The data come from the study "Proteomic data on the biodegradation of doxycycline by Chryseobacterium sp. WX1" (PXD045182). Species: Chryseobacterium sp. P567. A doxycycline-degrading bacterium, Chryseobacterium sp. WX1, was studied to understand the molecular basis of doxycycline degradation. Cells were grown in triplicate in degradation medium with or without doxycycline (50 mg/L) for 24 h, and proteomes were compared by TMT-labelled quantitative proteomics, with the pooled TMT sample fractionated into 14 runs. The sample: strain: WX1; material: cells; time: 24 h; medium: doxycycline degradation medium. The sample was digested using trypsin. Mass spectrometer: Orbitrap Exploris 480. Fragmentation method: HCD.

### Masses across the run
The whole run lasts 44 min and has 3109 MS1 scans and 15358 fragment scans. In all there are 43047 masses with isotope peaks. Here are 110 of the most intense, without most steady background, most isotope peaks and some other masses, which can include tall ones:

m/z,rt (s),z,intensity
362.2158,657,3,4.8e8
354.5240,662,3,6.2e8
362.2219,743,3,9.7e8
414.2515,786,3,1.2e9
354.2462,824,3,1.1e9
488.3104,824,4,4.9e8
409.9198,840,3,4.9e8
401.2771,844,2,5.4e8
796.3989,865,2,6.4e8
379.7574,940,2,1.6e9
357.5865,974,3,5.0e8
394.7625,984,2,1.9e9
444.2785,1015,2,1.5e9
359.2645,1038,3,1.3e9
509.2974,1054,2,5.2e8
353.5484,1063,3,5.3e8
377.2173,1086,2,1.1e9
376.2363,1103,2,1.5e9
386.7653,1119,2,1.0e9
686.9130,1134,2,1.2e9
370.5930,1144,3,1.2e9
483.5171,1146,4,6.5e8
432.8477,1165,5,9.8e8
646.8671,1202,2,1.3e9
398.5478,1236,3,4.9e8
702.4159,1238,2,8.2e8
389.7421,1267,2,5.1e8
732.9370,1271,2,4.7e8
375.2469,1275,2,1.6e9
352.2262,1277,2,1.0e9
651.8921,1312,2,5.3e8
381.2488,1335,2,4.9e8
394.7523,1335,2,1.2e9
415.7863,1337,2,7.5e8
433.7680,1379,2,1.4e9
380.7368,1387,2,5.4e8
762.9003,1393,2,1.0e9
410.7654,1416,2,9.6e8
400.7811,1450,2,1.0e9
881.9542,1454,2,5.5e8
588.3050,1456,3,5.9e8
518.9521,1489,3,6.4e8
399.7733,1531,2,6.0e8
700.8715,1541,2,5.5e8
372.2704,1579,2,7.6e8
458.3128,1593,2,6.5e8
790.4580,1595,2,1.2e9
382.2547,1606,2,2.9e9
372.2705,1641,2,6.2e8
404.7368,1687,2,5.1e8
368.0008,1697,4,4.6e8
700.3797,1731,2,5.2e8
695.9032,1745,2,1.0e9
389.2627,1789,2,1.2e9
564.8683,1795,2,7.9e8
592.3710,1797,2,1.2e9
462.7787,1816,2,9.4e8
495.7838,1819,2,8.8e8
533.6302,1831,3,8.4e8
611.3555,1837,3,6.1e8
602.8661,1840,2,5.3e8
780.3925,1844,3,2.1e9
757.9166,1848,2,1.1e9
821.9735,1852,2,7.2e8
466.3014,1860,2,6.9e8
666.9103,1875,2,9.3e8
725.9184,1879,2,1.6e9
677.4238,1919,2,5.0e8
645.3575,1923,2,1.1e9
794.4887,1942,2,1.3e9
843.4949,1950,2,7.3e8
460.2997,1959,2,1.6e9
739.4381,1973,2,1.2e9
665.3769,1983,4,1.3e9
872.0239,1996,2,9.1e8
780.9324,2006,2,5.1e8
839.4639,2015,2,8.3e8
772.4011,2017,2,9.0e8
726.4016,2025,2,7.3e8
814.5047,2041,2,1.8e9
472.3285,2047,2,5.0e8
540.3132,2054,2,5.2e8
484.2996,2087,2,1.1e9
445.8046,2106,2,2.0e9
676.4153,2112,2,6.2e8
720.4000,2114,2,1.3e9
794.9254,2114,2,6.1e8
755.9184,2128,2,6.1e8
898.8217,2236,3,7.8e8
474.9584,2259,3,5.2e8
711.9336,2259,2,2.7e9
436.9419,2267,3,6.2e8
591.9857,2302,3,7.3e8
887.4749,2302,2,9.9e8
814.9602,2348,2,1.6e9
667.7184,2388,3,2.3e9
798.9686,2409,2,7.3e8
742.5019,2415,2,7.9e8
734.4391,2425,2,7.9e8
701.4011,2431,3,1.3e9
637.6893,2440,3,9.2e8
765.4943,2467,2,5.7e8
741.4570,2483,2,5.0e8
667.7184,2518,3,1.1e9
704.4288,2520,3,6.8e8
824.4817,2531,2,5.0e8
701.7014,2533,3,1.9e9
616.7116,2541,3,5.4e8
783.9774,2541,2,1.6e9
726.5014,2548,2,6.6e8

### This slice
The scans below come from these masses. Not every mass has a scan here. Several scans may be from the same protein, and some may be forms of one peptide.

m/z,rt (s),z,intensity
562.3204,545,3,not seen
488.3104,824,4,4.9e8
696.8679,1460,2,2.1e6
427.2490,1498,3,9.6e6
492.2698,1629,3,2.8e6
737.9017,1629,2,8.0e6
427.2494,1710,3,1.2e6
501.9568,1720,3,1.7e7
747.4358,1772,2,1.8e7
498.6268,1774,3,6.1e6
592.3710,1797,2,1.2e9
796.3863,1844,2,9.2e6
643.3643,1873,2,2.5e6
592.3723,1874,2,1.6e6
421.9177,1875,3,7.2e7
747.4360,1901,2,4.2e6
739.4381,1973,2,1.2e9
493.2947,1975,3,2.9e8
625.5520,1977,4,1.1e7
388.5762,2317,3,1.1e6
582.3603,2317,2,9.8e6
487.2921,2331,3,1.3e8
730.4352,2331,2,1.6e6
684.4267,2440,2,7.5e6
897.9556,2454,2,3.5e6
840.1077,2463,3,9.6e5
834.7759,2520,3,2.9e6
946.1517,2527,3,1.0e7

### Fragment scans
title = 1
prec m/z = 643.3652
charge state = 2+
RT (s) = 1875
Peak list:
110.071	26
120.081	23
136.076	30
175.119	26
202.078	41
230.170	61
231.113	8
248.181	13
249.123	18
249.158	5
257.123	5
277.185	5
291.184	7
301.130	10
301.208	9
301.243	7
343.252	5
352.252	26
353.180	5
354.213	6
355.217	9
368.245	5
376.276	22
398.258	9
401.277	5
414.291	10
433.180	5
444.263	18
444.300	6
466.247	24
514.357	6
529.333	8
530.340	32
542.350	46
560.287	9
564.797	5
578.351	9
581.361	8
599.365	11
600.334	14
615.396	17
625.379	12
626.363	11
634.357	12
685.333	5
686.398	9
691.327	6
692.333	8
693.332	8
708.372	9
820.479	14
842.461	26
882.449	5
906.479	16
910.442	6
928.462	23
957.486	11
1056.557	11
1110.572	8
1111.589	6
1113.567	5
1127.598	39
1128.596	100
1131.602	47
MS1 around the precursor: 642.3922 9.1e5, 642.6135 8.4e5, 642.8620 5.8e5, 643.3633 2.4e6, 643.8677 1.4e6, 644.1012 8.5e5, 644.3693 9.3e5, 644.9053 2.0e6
Labelled peaks: y1 (376.28) | y3 (578.35) | y5 (842.46) | y6 (957.49) | b2 (444.26) | b4 (708.37) | b6 (910.44) | a1 (301.24) | a6 (882.45) | precursor-H2O²⁺ (634.36) | whole tag (230.17)
Shortlist:
- [TMT6plex]-VDLEAMK[TMT6plex] + a sodium ion in place of a proton (+21.982 Da) (site open): low

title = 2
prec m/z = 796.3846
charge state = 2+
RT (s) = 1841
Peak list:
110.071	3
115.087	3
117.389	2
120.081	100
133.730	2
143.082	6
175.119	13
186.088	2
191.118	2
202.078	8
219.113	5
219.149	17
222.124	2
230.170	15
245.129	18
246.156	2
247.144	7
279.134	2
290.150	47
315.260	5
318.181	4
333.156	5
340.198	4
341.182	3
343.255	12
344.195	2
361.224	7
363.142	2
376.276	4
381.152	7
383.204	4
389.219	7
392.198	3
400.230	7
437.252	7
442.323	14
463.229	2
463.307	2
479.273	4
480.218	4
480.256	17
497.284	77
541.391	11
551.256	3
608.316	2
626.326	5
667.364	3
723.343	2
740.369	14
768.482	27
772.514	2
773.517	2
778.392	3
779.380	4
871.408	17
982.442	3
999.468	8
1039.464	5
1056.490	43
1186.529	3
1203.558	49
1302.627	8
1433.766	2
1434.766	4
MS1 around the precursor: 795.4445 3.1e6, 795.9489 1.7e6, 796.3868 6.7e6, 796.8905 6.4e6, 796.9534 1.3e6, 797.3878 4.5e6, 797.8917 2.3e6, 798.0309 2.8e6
Labelled peaks: y1 (175.12) | y2 (246.16) | y4 (400.23) | y5 (497.28) | y6 (626.33) | y7 (740.37) | y8 (871.41) | y9 (999.47) | y10 (1056.49) | y11 (1203.56) | y12 (1302.63) | b2 (143.08) | b3 (290.15) | b4 (389.22) | y4-NH3 (383.20) | y5-NH3 (480.26) | y6-H2O (608.32) | y7-NH3 (723.34) | y9-NH3 (982.44) | y10-NH3 (1039.46) | y11-NH3 (1186.53) | a2 (115.09) | a4 (361.22) | int. GQ (186.09) | int. AF-CO (191.12) | int. AF (219.11) | int. FV-CO (219.15) | int. FV (247.14) | int. AFV (318.18) | int. FGQ (333.16) | Imm-F (120.08)
Shortlist:
- AAFVFGQMNEPPGAR: high

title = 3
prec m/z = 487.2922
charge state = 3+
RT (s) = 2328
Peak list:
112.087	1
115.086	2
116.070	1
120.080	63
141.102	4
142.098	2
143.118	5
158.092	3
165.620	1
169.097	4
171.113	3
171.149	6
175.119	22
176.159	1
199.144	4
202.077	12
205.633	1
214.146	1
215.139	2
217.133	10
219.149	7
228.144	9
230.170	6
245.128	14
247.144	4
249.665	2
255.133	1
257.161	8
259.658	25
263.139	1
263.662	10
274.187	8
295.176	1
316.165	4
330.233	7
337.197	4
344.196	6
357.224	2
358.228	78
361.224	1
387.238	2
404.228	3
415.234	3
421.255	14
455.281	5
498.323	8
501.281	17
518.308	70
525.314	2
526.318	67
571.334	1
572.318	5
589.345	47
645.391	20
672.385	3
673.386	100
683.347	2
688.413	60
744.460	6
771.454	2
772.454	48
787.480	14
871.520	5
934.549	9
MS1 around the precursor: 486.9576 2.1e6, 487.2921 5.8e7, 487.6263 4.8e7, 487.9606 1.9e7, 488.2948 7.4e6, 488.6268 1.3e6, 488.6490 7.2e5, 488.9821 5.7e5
Labelled peaks: y1 (175.12) | y2 (274.19) | y3 (421.26) | y4 (518.31) | y4²⁺ (259.66) | y5 (589.35) | y5²⁺ (295.18) | y6 (688.41) | y7 (787.48) | y8 (934.55) | b1 (358.23) | b2 (455.28) | b3 (526.32) | b4 (673.39) | b5 (772.45) | b6 (871.52) | y1-NH3 (158.09) | y2-NH3 (257.16) | y3-NH3 (404.23) | y4-NH3 (501.28) | y5-NH3 (572.32) | a1 (330.23) | a3 (498.32) | a4 (645.39) | a5 (744.46) | int. PA-CO (141.10) | int. VA-CO (143.12) | int. PA (169.10) | int. VA (171.11) | int. VV-CO (171.15) | int. VV (199.14) | int. PF-CO (217.13) | int. FV-CO (219.15) | int. PF (245.13) | int. FV (247.14) | int. PAF (316.17) | int. PFV (344.20) | int. PAFV (415.23) | Imm-R-NH3 (112.09) | Imm-F (120.08) | whole tag (230.17)
Shortlist:
- [TMT6plex]-QPAFVVAPFVR: high

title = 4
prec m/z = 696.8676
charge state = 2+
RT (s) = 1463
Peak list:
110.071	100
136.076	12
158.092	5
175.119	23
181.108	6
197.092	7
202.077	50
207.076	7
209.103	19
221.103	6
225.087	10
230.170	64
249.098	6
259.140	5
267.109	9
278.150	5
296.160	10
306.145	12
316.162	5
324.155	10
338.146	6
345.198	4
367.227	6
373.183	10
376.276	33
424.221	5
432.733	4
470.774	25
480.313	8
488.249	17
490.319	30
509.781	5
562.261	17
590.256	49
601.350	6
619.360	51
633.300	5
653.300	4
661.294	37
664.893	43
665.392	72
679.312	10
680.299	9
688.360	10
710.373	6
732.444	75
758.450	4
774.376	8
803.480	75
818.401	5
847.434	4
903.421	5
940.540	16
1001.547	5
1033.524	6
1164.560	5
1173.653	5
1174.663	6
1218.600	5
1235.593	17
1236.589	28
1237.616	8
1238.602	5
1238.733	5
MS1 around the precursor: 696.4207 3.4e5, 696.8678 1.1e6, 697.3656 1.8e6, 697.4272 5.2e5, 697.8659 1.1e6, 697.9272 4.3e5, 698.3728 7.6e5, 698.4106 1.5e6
Labelled peaks: nothing assigned
Shortlist: no confident match

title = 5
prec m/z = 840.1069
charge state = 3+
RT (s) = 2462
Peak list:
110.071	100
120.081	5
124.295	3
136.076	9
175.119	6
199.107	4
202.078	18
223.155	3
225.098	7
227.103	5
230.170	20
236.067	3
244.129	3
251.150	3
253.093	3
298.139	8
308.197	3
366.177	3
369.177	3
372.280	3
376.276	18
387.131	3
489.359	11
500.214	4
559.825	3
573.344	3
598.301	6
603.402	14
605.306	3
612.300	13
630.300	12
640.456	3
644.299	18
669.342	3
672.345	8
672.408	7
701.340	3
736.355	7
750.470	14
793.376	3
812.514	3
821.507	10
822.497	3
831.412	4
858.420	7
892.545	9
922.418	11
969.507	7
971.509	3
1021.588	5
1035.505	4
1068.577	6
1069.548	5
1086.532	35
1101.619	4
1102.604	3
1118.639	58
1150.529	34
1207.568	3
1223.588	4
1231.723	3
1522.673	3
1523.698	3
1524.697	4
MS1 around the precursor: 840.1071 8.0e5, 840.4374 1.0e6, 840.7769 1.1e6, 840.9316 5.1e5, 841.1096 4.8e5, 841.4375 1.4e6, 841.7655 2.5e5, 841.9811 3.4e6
Labelled peaks: y1 (376.28) | y2 (489.36) | y3 (603.40) | y4 (750.47) | y5 (821.51) | y6 (892.55) | y7 (1021.59) | y8 (1118.64) | y8²⁺ (559.83) | y9 (1231.72) | b4 (736.36) | b5 (793.38) | b6 (922.42) | b7 (1035.51) | b8 (1150.53) | b9²⁺ (644.30) | y8-NH3 (1101.62) | b6-CH4SO (858.42) | b7-CH4SO (971.51) | b8-CH4SO (1086.53) | b9-CH4SO (1223.59) | int. PE-CO (199.11) | int. HL-CO (223.16) | int. DH-CO (225.10) | int. PE (227.10) | int. HL (251.15) | int. DH (253.09) | int. PEA (298.14) | int. LDH (366.18) | int. PEAA (369.18) | Imm-H (110.07) | Imm-F (120.08) | whole tag (230.17)
Shortlist:
- [TMT6plex]-M[Oxidation]IMDGELDHLPEAAFNLK[TMT6plex]: medium
- [TMT6plex]-MIM[Oxidation]DGELDHLPEAAFNLK[TMT6plex]: very low

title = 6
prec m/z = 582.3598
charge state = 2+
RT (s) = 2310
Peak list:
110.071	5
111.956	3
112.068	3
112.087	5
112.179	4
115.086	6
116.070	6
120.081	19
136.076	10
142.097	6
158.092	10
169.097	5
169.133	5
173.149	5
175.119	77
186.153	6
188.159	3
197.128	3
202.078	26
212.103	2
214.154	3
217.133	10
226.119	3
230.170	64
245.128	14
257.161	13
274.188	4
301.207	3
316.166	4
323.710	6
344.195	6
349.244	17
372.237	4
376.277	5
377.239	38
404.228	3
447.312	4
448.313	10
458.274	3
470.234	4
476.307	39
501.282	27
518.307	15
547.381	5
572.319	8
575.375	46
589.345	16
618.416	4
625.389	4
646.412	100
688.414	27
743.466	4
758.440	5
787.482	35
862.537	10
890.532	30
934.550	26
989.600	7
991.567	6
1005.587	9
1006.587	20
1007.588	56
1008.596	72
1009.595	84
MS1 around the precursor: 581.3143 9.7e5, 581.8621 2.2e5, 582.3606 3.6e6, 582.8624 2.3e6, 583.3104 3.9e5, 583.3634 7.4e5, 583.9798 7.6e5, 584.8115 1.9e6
Compared with scan 3, this peptide measures about 296.15 Da lighter. The peaks in common include scan 3's y1, y2, y4, y5, y6 and y7. Moved by the same mass: scan 3's b4 to 377.24 (b1 here), b5 to 476.31 (b2 here), b6 to 575.38 (b3 here).
Labelled peaks: y1 (175.12) | y2 (274.19) | y4 (518.31) | y5 (589.35) | y6 (688.41) | y7 (787.48) | b1 (377.24) | b2 (476.31) | b3 (575.38) | b4 (646.41) | b5 (743.47) | b6 (890.53) | b7 (989.60) | y1-NH3 (158.09) | y2-NH3 (257.16) | y3-NH3 (404.23) | y4-NH3 (501.28) | y5-NH3 (572.32) | a1 (349.24) | a2 (448.31) | a3 (547.38) | a4 (618.42) | a6 (862.54) | int. AP (169.10) | int. PF-CO (217.13) | int. PF (245.13) | int. APF (316.17) | int. PFV (344.20) | Imm-R-NH3 (112.09) | Imm-F (120.08) | whole tag (230.17)
Shortlist:
- [TMT6plex]-FVVAPFVR: high

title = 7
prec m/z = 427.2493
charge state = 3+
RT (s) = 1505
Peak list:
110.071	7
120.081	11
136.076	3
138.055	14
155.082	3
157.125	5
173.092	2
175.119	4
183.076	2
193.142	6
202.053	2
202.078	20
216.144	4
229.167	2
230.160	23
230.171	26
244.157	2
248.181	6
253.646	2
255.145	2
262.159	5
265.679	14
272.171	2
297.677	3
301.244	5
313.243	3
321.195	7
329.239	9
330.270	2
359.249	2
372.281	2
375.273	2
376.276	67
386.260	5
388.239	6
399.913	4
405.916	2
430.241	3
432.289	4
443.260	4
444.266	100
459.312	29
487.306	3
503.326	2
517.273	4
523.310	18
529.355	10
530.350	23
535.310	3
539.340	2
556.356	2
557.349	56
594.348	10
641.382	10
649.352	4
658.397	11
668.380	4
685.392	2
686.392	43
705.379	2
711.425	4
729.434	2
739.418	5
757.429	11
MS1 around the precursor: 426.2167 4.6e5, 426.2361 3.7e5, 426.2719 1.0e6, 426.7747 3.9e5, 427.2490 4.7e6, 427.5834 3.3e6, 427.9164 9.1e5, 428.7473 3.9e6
Labelled peaks: y1 (376.28) | y2 (523.31) | y2²⁺ (262.16) | y3 (594.35) | y3²⁺ (297.68) | b1 (329.24) | b2 (444.27) | b3 (557.35) | b4 (686.39) | b5 (757.43) | y1-NH3 (359.25) | y2-CH4SO (459.31) | y2-CH4SO²⁺ (230.16) | y2-NH3²⁺ (253.65) | y3-CH4SO (530.35) | y3-CH4SO²⁺ (265.68) | y4-H2O (705.38) | b3-H2O (539.34) | b4-H2O (668.38) | b5-H2O (739.42) | a1 (301.24) | a3 (529.36) | a4 (658.40) | a5 (729.43) | precursor-CH4SO³⁺ (405.92) | whole tag (230.17)
Shortlist:
- [TMT6plex]-VDLEAM[Oxidation]K[TMT6plex]: high

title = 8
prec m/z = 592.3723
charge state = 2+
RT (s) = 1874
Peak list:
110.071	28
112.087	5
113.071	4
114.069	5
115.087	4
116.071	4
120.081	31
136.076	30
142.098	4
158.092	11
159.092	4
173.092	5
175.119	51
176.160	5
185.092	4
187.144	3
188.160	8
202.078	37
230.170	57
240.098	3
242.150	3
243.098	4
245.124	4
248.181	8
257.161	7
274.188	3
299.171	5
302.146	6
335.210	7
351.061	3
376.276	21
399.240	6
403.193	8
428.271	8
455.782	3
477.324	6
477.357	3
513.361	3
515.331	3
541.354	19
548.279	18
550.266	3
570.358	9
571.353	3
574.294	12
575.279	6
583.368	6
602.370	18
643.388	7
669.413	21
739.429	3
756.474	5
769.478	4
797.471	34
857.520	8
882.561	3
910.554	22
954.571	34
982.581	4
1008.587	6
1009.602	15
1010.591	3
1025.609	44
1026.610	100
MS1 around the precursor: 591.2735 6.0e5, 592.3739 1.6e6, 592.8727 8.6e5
Labelled peaks: y1 (175.12) | y2 (274.19) | y4 (515.33) | y5 (643.39) | y6 (756.47) | y7 (857.52) | b2 (428.27) | b3 (541.35) | b4 (669.41) | b5 (797.47) | b6 (910.55) | y1-NH3 (158.09) | y2-NH3 (257.16) | a3 (513.36) | a5 (769.48) | a6 (882.56) | precursor-H2O²⁺ (583.37) | Imm-R-NH3 (112.09) | whole tag (230.17)
Shortlist:
- [TMT6plex]-PTIQQLVR: high

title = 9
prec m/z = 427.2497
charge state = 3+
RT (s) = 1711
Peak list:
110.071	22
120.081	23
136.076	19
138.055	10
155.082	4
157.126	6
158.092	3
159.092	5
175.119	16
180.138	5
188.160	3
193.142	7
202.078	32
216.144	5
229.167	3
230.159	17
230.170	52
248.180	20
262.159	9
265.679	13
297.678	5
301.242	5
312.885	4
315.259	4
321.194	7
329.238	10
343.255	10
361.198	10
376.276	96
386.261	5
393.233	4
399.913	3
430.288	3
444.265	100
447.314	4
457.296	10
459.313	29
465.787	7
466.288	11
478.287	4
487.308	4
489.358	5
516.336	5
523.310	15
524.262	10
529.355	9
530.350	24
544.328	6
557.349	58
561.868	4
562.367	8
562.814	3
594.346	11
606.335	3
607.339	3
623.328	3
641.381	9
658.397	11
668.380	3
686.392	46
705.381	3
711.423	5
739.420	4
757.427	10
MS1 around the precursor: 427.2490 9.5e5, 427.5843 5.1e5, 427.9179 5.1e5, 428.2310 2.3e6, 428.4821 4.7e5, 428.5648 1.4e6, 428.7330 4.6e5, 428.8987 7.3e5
Same precursor as scan 7, but 3 min later. Shared peaks include that scan's b3, b4, b5, y1, y2, y2²⁺, y3 and y3²⁺.
Labelled peaks: y1 (376.28) | y2 (523.31) | y2²⁺ (262.16) | y3 (594.35) | y3²⁺ (297.68) | b1 (329.24) | b2 (444.27) | b3 (557.35) | b4 (686.39) | b5 (757.43) | y2-CH4SO (459.31) | y2-CH4SO²⁺ (230.16) | y3-CH4SO (530.35) | y3-CH4SO²⁺ (265.68) | y4-H2O (705.38) | b4-H2O (668.38) | b5-H2O (739.42) | a1 (301.24) | a3 (529.36) | a4 (658.40) | whole tag (230.17)
Shortlist:
- [TMT6plex]-VDLEAM[Oxidation]K[TMT6plex]: high

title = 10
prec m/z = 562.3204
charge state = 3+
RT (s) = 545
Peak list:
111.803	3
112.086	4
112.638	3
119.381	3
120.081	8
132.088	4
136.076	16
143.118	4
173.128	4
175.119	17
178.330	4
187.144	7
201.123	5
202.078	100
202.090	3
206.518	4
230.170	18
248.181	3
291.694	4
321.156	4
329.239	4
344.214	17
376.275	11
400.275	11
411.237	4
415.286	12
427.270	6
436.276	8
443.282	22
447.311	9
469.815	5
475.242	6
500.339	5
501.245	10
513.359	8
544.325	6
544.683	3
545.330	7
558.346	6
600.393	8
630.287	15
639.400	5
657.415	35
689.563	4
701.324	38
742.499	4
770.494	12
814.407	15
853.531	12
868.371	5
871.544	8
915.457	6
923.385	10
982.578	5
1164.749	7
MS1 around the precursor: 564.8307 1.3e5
Labelled peaks: y1 (175.12) | y3 (501.25) | y4 (630.29) | y5 (701.32) | y6 (814.41) | y7 (915.46) | b1 (329.24) | b2 (400.28) | b3 (513.36) | b4 (600.39) | b5 (657.42) | b6 (770.49) | b7 (871.54) | y2-NH3 (321.16) | b5-H2O (639.40) | b7-H2O (853.53) | a6 (742.50) | Imm-R-NH3 (112.09) | Imm-Y (136.08) | whole tag (230.17)
Shortlist:
- [TMT6plex]-VALSGLTLAEYYR: high

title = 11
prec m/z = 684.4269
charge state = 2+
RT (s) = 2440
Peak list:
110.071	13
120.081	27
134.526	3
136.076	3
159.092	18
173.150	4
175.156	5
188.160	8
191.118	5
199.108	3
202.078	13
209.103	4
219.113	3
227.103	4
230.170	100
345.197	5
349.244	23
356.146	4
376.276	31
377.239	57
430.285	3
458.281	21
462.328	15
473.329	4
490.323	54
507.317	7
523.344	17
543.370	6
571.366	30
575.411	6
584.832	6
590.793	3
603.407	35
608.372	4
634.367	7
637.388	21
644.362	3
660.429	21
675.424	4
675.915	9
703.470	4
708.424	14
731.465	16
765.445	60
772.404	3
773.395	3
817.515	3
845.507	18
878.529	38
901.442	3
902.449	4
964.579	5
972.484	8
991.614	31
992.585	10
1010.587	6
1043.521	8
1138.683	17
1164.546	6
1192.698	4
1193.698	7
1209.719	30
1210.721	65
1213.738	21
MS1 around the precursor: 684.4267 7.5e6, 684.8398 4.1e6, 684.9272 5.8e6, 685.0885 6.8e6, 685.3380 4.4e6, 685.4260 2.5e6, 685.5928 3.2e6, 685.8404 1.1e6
Labelled peaks: y1 (376.28) | y2 (523.34) | y3 (637.39) | y4 (708.42) | y5 (765.45) | y6 (878.53) | y7 (991.61) | b1 (377.24) | b2 (490.32) | b3 (603.41) | b4 (660.43) | b5 (731.47) | b6 (845.51) | b7 (992.59) | a1 (349.24) | a2 (462.33) | a3 (575.41) | a5 (703.47) | a6 (817.52) | a7 (964.58) | precursor-H2O²⁺ (675.42) | precursor-NH3²⁺ (675.92) | Imm-F (120.08) | whole tag (230.17)
Shortlist:
- [TMT6plex]-FLLGANFK[TMT6plex]: high

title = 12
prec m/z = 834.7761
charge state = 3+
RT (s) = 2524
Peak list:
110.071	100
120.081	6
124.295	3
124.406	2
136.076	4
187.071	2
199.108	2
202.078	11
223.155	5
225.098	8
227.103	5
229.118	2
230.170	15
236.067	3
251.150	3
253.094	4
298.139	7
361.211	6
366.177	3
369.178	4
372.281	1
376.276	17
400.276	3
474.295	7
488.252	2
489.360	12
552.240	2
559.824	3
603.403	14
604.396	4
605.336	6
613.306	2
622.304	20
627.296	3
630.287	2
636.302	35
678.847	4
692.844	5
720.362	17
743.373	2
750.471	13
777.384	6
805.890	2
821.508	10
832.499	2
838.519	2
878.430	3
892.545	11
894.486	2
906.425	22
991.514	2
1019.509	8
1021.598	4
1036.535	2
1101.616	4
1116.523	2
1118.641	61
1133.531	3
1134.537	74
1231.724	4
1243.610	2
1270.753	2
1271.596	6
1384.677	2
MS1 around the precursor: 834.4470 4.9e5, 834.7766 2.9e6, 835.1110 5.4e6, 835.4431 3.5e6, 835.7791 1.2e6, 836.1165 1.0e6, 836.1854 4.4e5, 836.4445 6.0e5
Labelled peaks: y1 (376.28) | y2 (489.36) | y3 (603.40) | y4 (750.47) | y5 (821.51) | y6 (892.55) | y8 (1118.64) | y8²⁺ (559.82) | y9 (1231.72) | b1 (361.21) | b2 (474.30) | b3 (605.34) | b4 (720.36) | b5 (777.38) | b6 (906.43) | b7 (1019.51) | b8 (1134.54) | b9 (1271.60) | b9²⁺ (636.30) | b10 (1384.68) | b10²⁺ (692.84) | b12²⁺ (805.89) | y8-NH3 (1101.62) | b8-H2O (1116.52) | b9-H2O²⁺ (627.30) | a6 (878.43) | a7 (991.51) | int. GE (187.07) | int. PE-CO (199.11) | int. HL-CO (223.16) | int. DH-CO (225.10) | int. PE (227.10) | int. LD (229.12) | int. HL (251.15) | int. DH (253.09) | int. PEA (298.14) | int. LDH (366.18) | int. PEAA (369.18) | int. PEAAFN (630.29) | Imm-H (110.07) | Imm-F (120.08) | whole tag (230.17)
Shortlist:
- [TMT6plex]-MIMDGELDHLPEAAFNLK[TMT6plex]: high

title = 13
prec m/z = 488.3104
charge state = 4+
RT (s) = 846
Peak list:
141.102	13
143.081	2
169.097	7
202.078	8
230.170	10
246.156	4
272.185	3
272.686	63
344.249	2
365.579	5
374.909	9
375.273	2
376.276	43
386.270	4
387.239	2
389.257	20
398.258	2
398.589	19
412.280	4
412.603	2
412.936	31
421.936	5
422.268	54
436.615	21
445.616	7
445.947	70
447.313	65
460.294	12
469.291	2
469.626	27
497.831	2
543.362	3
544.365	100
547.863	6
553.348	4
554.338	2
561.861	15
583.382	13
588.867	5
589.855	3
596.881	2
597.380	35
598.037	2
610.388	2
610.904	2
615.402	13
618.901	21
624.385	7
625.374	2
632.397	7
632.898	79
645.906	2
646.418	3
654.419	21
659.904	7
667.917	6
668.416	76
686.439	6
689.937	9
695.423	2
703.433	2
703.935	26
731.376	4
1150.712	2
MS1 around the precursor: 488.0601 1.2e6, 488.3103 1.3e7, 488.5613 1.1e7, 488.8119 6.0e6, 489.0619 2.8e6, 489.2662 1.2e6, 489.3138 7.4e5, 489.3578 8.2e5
Labelled peaks: y1 (376.28) | y2 (447.31) | y3 (544.37) | y3²⁺ (272.69) | y4 (615.40) | y5 (686.44) | b1 (386.27) | b5²⁺ (497.83) | b6²⁺ (561.86) | b6³⁺ (374.91) | b7²⁺ (597.38) | b7³⁺ (398.59) | b8²⁺ (632.90) | b8³⁺ (422.27) | b9²⁺ (668.42) | b9³⁺ (445.95) | b10²⁺ (703.94) | b10³⁺ (469.63) | b3-NH3²⁺ (412.28) | b6-NH3²⁺ (553.35) | b7-NH3²⁺ (588.87) | b8-NH3²⁺ (624.39) | b9-NH3²⁺ (659.90) | b10-NH3²⁺ (695.42) | int. AP-CO (141.10) | int. AA (143.08) | int. AP (169.10) | whole tag (230.17)
Shortlist:
- [TMT6plex]-RPK[TMT6plex]PGQAAAAPAK[TMT6plex]: high

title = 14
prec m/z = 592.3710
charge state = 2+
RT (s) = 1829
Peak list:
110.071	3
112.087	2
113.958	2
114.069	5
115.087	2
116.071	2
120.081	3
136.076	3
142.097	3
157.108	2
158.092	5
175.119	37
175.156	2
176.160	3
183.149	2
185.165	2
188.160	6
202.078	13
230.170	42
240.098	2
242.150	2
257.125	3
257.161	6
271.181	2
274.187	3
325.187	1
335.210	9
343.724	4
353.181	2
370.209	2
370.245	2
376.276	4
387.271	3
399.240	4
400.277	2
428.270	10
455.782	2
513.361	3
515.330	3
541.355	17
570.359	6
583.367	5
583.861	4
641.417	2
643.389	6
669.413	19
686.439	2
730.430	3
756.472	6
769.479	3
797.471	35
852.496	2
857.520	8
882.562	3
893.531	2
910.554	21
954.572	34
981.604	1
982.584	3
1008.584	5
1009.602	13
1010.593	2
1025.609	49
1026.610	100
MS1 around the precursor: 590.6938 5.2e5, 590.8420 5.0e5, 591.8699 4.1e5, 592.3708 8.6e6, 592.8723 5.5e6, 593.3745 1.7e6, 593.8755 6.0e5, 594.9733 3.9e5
The same precursor as scan 8. Recurring here: scan 8's b5, b6, y1, y2, y4, y5, y6 and y7.
Labelled peaks: y1 (175.12) | y2 (274.19) | y3 (387.27) | y4 (515.33) | y5 (643.39) | y6 (756.47) | y7 (857.52) | b2 (428.27) | b3 (541.36) | b4 (669.41) | b5 (797.47) | b6 (910.55) | y1-H2O (157.11) | y1-NH3 (158.09) | y2-NH3 (257.16) | y3-NH3 (370.25) | b6-NH3 (893.53) | a2 (400.28) | a3 (513.36) | a4 (641.42) | a5 (769.48) | a6 (882.56) | precursor-H2O²⁺ (583.37) | precursor-NH3²⁺ (583.86) | int. IQQ (370.21) | Imm-R-NH3 (112.09) | whole tag (230.17)
Shortlist:
- [TMT6plex]-PTIQQLVR: high

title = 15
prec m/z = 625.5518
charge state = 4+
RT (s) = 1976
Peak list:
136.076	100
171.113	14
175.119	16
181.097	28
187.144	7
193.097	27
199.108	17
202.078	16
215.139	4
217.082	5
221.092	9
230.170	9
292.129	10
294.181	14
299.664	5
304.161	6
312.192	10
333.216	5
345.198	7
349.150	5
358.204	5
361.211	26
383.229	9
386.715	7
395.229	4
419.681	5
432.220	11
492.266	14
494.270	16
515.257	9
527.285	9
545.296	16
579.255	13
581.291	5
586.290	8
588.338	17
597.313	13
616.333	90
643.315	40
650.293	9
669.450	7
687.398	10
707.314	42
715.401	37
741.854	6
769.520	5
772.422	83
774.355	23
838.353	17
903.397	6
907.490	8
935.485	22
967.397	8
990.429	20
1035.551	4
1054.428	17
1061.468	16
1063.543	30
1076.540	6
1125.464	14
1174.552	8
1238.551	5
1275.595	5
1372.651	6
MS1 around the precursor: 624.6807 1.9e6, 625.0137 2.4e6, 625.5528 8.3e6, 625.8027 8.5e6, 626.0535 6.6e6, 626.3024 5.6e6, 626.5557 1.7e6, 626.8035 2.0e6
Labelled peaks: y1 (175.12) | y2 (304.16) | y3 (432.22) | y4 (579.26) | y5 (650.29) | y6 (707.31) | y7 (838.35) | y7²⁺ (419.68) | y8 (967.40) | y9 (1054.43) | y10 (1125.46) | y11 (1238.55) | b1 (361.21) | b3 (545.30) | b4 (616.33) | b5 (715.40) | b6 (772.42) | b7 (935.49) | b8 (1063.54) | y4-CH4SO (515.26) | y5-CH4SO (586.29) | y6-CH4SO (643.32) | y7-CH4SO (774.36) | y8-CH4SO (903.40) | y9-CH4SO (990.43) | y10-CH4SO (1061.47) | y11-CH4SO (1174.55) | y12-CH4SO (1275.60) | y13-CH4SO (1372.65) | b3-H2O (527.29) | a1 (333.22) | a4 (588.34) | a7 (907.49) | a8 (1035.55) | int. AV (171.11) | int. PT-H2O (181.10) | int. TL-CO (187.14) | int. GY-CO (193.10) | int. PT (199.11) | int. TL (215.14) | int. SE (217.08) | int. GY (221.09) | int. YQ (292.13) | int. PTL-H2O (294.18) | int. PTL (312.19) | int. GYQ (349.15) | int. PTLA (383.23) | Imm-Y (136.08) | whole tag (230.17)
Shortlist:
- [TMT6plex]-MPSAVGYQPTLASEMGAM[Oxidation]QER: high

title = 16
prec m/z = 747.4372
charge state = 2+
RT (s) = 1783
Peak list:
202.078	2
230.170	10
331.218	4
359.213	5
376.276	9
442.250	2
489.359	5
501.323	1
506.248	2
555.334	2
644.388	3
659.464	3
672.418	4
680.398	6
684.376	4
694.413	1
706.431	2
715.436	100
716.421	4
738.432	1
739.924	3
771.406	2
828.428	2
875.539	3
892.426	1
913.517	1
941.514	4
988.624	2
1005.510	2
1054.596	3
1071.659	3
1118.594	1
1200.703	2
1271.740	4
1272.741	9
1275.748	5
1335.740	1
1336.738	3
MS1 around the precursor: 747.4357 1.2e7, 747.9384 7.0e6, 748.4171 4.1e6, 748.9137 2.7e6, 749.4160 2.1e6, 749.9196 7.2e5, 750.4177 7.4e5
Labelled peaks: y1 (376.28) | y2 (489.36) | y4 (659.46) | y6 (875.54) | y7 (988.62) | b1 (359.21) | b2 (506.25) | b6 (892.43) | b7 (1005.51) | b8 (1118.59) | y8-CH4SO (1071.66) | b2-CH4SO (442.25) | b3-CH4SO (555.33) | b4-CH4SO (684.38) | b5-CH4SO (771.41) | b6-CH4SO (828.43) | b7-CH4SO (941.51) | b8-CH4SO (1054.60) | a1 (331.22) | precursor-CH4SO²⁺ (715.44) | precursor-H2O²⁺ (738.43) | whole tag (230.17)
Shortlist:
- [TMT6plex]-EM[Oxidation]LESGIIK[TMT6plex]: high

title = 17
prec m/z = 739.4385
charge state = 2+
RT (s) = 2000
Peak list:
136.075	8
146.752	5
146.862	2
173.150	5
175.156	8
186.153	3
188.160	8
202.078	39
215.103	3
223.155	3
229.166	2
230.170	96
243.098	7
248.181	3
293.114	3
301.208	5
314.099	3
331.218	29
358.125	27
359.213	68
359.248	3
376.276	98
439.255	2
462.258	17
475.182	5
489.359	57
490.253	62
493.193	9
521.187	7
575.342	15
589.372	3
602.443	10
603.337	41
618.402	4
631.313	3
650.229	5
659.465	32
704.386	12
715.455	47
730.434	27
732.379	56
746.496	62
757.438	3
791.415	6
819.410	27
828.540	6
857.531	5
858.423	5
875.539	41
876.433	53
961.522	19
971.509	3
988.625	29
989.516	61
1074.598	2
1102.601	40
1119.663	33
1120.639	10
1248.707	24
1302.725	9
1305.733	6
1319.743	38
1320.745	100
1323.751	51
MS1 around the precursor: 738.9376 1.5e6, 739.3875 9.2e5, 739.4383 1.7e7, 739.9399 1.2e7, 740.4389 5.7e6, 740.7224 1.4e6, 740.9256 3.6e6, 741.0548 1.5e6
Relative to scan 16, the neutral mass is about 16.00 Da lighter. Shared peaks include scan 16's b1, y1, y2, y4, y6 and y7. Moved by the same mass: that scan's b2 to 490.25, b6 to 876.43, b7 to 989.52, b8 to 1102.60.
Labelled peaks: y1 (376.28) | y2 (489.36) | y3 (602.44) | y4 (659.47) | y5 (746.50) | y6 (875.54) | y7 (988.63) | y8 (1119.66) | b1 (359.21) | b2 (490.25) | b3 (603.34) | b4 (732.38) | b5 (819.41) | b6 (876.43) | b7 (989.52) | b8 (1102.60) | y1-NH3 (359.25) | y6-H2O (857.53) | b6-H2O (858.42) | b7-H2O (971.51) | a1 (331.22) | a2 (462.26) | a3 (575.34) | a4 (704.39) | a5 (791.42) | a7 (961.52) | precursor-H2O²⁺ (730.43) | whole tag (230.17)
Shortlist:
- [TMT6plex]-EMLESGIIK[TMT6plex]: high

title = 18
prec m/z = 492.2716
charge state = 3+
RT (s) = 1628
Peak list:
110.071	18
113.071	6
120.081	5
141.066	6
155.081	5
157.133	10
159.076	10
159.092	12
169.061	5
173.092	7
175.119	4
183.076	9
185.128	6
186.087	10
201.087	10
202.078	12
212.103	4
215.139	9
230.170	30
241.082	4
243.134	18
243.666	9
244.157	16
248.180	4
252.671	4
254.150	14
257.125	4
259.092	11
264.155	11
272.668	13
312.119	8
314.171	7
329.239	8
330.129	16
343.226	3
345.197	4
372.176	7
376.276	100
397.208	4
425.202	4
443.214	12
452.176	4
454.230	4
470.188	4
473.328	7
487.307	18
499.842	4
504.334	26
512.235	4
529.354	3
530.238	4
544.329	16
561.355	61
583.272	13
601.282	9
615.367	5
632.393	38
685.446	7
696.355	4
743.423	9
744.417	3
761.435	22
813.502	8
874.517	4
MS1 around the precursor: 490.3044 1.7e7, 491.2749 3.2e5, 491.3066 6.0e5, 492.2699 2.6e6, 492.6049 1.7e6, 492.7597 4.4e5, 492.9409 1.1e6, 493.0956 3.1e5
Labelled peaks: y1 (376.28) | y2 (504.33) | y2²⁺ (252.67) | y3 (561.36) | y4 (632.39) | y5 (761.44) | y6 (874.52) | b2 (159.08) | b6 (601.28) | y2-NH3 (487.31) | y2-NH3²⁺ (244.16) | y3-NH3 (544.33) | y3-NH3²⁺ (272.67) | y4-NH3 (615.37) | y5-H2O (743.42) | b2-H2O (141.07) | b3-H2O (254.15) | b5-H2O (512.24) | b6-H2O (583.27) | b7-H2O (696.36) | int. AI-CO (157.13) | int. EA-CO (173.09) | int. EA-H2O (183.08) | int. AI (185.13) | int. GQ (186.09) | int. EA (201.09) | int. TI (215.14) | int. EE-H2O (241.08) | int. IE (243.13) | int. AGQ (257.13) | int. EE (259.09) | int. EEA-H2O (312.12) | int. EAI (314.17) | int. EEA (330.13) | int. IEE (372.18) | int. IEEA (443.21) | whole tag (230.17)
Shortlist:
- GTIEEAIEAGQK[TMT6plex]: high

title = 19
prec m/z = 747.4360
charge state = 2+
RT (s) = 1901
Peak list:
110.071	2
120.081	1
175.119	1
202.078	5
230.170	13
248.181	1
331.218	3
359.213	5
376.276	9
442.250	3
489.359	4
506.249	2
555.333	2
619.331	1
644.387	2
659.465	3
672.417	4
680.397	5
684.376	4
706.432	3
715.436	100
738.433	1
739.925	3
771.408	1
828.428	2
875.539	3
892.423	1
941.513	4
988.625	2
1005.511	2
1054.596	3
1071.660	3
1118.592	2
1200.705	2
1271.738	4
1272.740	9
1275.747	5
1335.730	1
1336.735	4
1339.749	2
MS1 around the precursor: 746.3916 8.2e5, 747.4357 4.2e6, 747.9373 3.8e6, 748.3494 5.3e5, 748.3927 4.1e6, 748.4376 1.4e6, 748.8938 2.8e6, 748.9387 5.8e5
The same precursor as scan 16, but 2 min later. Shared peaks include scan 16's b6, b7, b8, y1, y2, y4, y6 and y7.
Labelled peaks: y1 (376.28) | y2 (489.36) | y4 (659.47) | y6 (875.54) | y7 (988.63) | b1 (359.21) | b2 (506.25) | b3 (619.33) | b6 (892.42) | b7 (1005.51) | b8 (1118.59) | y8-CH4SO (1071.66) | b2-CH4SO (442.25) | b3-CH4SO (555.33) | b4-CH4SO (684.38) | b5-CH4SO (771.41) | b6-CH4SO (828.43) | b7-CH4SO (941.51) | b8-CH4SO (1054.60) | a1 (331.22) | precursor-CH4SO²⁺ (715.44) | precursor-H2O²⁺ (738.43) | whole tag (230.17)
Shortlist:
- [TMT6plex]-EM[Oxidation]LESGIIK[TMT6plex]: high

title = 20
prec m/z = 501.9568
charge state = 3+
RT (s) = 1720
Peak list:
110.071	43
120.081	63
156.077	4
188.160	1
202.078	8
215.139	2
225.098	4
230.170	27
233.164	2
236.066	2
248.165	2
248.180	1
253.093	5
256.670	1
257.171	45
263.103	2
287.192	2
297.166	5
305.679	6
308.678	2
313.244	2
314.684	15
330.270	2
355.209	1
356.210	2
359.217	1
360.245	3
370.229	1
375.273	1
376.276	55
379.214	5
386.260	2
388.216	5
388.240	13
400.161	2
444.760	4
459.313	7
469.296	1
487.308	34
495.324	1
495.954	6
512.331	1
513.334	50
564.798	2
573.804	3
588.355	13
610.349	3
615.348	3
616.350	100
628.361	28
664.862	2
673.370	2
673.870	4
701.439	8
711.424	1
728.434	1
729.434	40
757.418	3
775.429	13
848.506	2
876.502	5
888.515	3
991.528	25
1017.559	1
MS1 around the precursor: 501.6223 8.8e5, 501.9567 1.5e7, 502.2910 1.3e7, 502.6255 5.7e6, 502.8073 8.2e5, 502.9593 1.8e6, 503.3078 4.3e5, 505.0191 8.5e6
Labelled peaks: y1 (376.28) | y2 (513.33) | y2²⁺ (257.17) | y3 (628.36) | y3²⁺ (314.68) | y4 (775.43) | y4²⁺ (388.22) | y5 (888.52) | y5²⁺ (444.76) | y6 (1017.56) | b1 (287.19) | b2 (388.24) | b3 (487.31) | b4 (616.35) | b5 (729.43) | b6 (876.50) | b7 (991.53) | b8²⁺ (564.80) | y2-H2O (495.32) | y3-H2O (610.35) | y3-H2O²⁺ (305.68) | y4-H2O (757.42) | y4-H2O²⁺ (379.21) | b2-H2O (370.23) | b3-H2O (469.30) | b5-H2O (711.42) | a2 (360.25) | a3 (459.31) | a4 (588.36) | a5 (701.44) | a6 (848.51) | precursor-H2O³⁺ (495.95) | int. DH-CO (225.10) | int. DH (253.09) | int. FD (263.10) | int. FDH (400.16) | Imm-H (110.07) | Imm-F (120.08) | whole tag (230.17)
Shortlist:
- [TMT6plex]-GTVELFDHK[TMT6plex]: high

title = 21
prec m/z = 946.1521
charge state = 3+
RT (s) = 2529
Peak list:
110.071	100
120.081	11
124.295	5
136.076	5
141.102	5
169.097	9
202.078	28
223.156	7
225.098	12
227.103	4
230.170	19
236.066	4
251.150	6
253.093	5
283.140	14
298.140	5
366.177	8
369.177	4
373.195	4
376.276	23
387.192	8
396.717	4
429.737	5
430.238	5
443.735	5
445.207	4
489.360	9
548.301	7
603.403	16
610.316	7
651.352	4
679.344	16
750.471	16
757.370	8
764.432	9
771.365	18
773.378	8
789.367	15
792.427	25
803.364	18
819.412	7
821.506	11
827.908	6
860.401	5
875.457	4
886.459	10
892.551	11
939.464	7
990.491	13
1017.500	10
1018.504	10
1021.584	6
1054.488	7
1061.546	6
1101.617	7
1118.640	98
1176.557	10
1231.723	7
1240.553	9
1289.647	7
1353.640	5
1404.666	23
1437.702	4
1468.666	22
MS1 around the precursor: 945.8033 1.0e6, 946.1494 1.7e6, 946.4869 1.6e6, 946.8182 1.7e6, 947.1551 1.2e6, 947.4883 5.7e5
Against scan 12, the neutral mass is about 334.13 Da heavier. Recurring here: scan 12's y1, y2, y3, y4, y5, y6, y8 and y9. Moved by the same mass: that scan's b3 to 939.46 (b6 here), b4 to 1054.49 (b7 here), b6 to 1240.55 (b9 here), b7 to 1353.64 (b10 here), b8 to 1468.67 (b11 here).
Labelled peaks: y1 (376.28) | y2 (489.36) | y3 (603.40) | y4 (750.47) | y5 (821.51) | y6 (892.55) | y7 (1021.58) | y8 (1118.64) | y9 (1231.72) | b3 (548.30) | b4 (679.34) | b5 (792.43) | b6 (939.46) | b7 (1054.49) | b9 (1240.55) | b10 (1353.64) | b11 (1468.67) | b12²⁺ (803.36) | y8-NH3 (1101.62) | b7-CH4SO (990.49) | b9-CH4SO (1176.56) | b10-CH4SO (1289.65) | b11-CH4SO (1404.67) | a4 (651.35) | a5 (764.43) | int. HL-CO (223.16) | int. DH-CO (225.10) | int. PE (227.10) | int. HL (251.15) | int. DH (253.09) | int. PEA (298.14) | int. LDH (366.18) | int. PEAA (369.18) | Imm-H (110.07) | Imm-F (120.08) | whole tag (230.17)
Shortlist:
- [TMT6plex]-GFNMIM[Oxidation]DGELDHLPEAAFNLK[TMT6plex]: high

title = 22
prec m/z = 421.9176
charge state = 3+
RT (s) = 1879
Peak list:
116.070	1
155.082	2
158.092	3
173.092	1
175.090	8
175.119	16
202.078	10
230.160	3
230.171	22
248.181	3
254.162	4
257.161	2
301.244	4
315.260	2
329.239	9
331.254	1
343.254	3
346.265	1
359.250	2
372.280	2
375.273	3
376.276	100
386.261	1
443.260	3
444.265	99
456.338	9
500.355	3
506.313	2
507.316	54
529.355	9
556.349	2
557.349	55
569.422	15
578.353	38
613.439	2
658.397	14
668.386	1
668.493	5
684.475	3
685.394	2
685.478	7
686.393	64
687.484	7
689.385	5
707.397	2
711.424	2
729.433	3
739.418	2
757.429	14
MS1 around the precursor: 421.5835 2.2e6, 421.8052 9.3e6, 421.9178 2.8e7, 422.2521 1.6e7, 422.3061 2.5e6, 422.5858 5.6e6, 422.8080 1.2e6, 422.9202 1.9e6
Compared with scan 7, this peptide measures about 16.00 Da lighter. Shared peaks include scan 7's b1, b2, b3, b4, b5 and y1. Shifted by that mass, divided by the ion's charge: scan 7's y2 to 507.32, y2²⁺ to 254.16, y3 to 578.35.
Labelled peaks: y1 (376.28) | y2 (507.32) | y2²⁺ (254.16) | y3 (578.35) | y4 (707.40) | b1 (329.24) | b2 (444.27) | b3 (557.35) | b4 (686.39) | b5 (757.43) | y1-NH3 (359.25) | y4-H2O (689.39) | b4-H2O (668.39) | b5-H2O (739.42) | a1 (301.24) | a3 (529.36) | a4 (658.40) | a5 (729.43) | whole tag (230.17)
Shortlist:
- [TMT6plex]-VDLEAMK[TMT6plex]: high

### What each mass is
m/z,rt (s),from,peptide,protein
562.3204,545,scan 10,[TMT6plex]-VALSGLTLAEYYR,atpD
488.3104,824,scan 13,[TMT6plex]-RPK[TMT6plex]PGQAAAAPAK[TMT6plex],rpsL
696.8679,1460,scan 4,unlabelled,-
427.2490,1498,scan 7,[TMT6plex]-VDLEAM[Oxidation]K[TMT6plex],atpD
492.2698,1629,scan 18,GTIEEAIEAGQK[TMT6plex],atpD
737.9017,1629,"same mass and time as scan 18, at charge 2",GTIEEAIEAGQK[TMT6plex],atpD
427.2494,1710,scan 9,[TMT6plex]-VDLEAM[Oxidation]K[TMT6plex],atpD
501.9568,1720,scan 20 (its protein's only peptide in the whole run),[TMT6plex]-GTVELFDHK[TMT6plex],Uncharacterized protein (A0A411DJ49) (rests on one peptide)
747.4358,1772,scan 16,[TMT6plex]-EM[Oxidation]LESGIIK[TMT6plex],atpD
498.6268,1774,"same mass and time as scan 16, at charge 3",[TMT6plex]-EM[Oxidation]LESGIIK[TMT6plex],atpD
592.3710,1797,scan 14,[TMT6plex]-PTIQQLVR,rpsL
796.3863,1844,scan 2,AAFVFGQMNEPPGAR,atpD
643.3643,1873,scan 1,"[TMT6plex]-VDLEAMK[TMT6plex] plus a sodium ion in place of a proton (+21.982 Da), site not determined (only a guess)","atpD, if the peptide is right"
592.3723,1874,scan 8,[TMT6plex]-PTIQQLVR,rpsL
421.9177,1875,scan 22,[TMT6plex]-VDLEAMK[TMT6plex],atpD
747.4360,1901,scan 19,[TMT6plex]-EM[Oxidation]LESGIIK[TMT6plex],atpD
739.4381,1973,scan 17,[TMT6plex]-EMLESGIIK[TMT6plex],atpD
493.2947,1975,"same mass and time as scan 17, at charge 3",[TMT6plex]-EMLESGIIK[TMT6plex],atpD
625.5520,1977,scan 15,[TMT6plex]-MPSAVGYQPTLASEMGAM[Oxidation]QER,atpD
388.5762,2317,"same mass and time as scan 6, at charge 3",[TMT6plex]-FVVAPFVR,Porin family protein (A0A411DI92)
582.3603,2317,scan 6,[TMT6plex]-FVVAPFVR,Porin family protein (A0A411DI92)
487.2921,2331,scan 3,[TMT6plex]-QPAFVVAPFVR,Porin family protein (A0A411DI92)
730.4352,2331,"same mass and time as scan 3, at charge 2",[TMT6plex]-QPAFVVAPFVR,Porin family protein (A0A411DI92)
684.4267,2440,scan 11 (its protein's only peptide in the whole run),[TMT6plex]-FLLGANFK[TMT6plex],Aminopeptidase (A0A411DTV5) (rests on one peptide)
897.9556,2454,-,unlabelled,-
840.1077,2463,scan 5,[TMT6plex]-M[Oxidation]IMDGELDHLPEAAFNLK[TMT6plex] (site uncertain),atpD
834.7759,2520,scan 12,[TMT6plex]-MIMDGELDHLPEAAFNLK[TMT6plex],atpD
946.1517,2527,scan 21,[TMT6plex]-GFNMIM[Oxidation]DGELDHLPEAAFNLK[TMT6plex],atpD

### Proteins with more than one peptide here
- Scans 2, 5, 7, 9, 10, 12, 15, 16, 17, 18, 19, 21 and 22: 8 peptides of ATP synthase subunit beta (atpD, A0A411DN17, Chryseobacterium indologenes). These scans cover residues 198-206, 225-231, 235-249, 252-264, 299-319 and 464-496 of its 502 residues. Scan 1 may belong here too.
- Scans 3 and 6: 2 peptides of Porin family protein (EU348_02495, A0A411DI92, Chryseobacterium indologenes). These scans cover residues 96-106 of its 218 residues.
- Scans 8, 13 and 14: 2 peptides of Small ribosomal subunit protein uS12 (rpsL, A0A0N1KSB0, Chryseobacterium indologenes). These scans cover residues 2-9 and 121-133 of its 137 residues.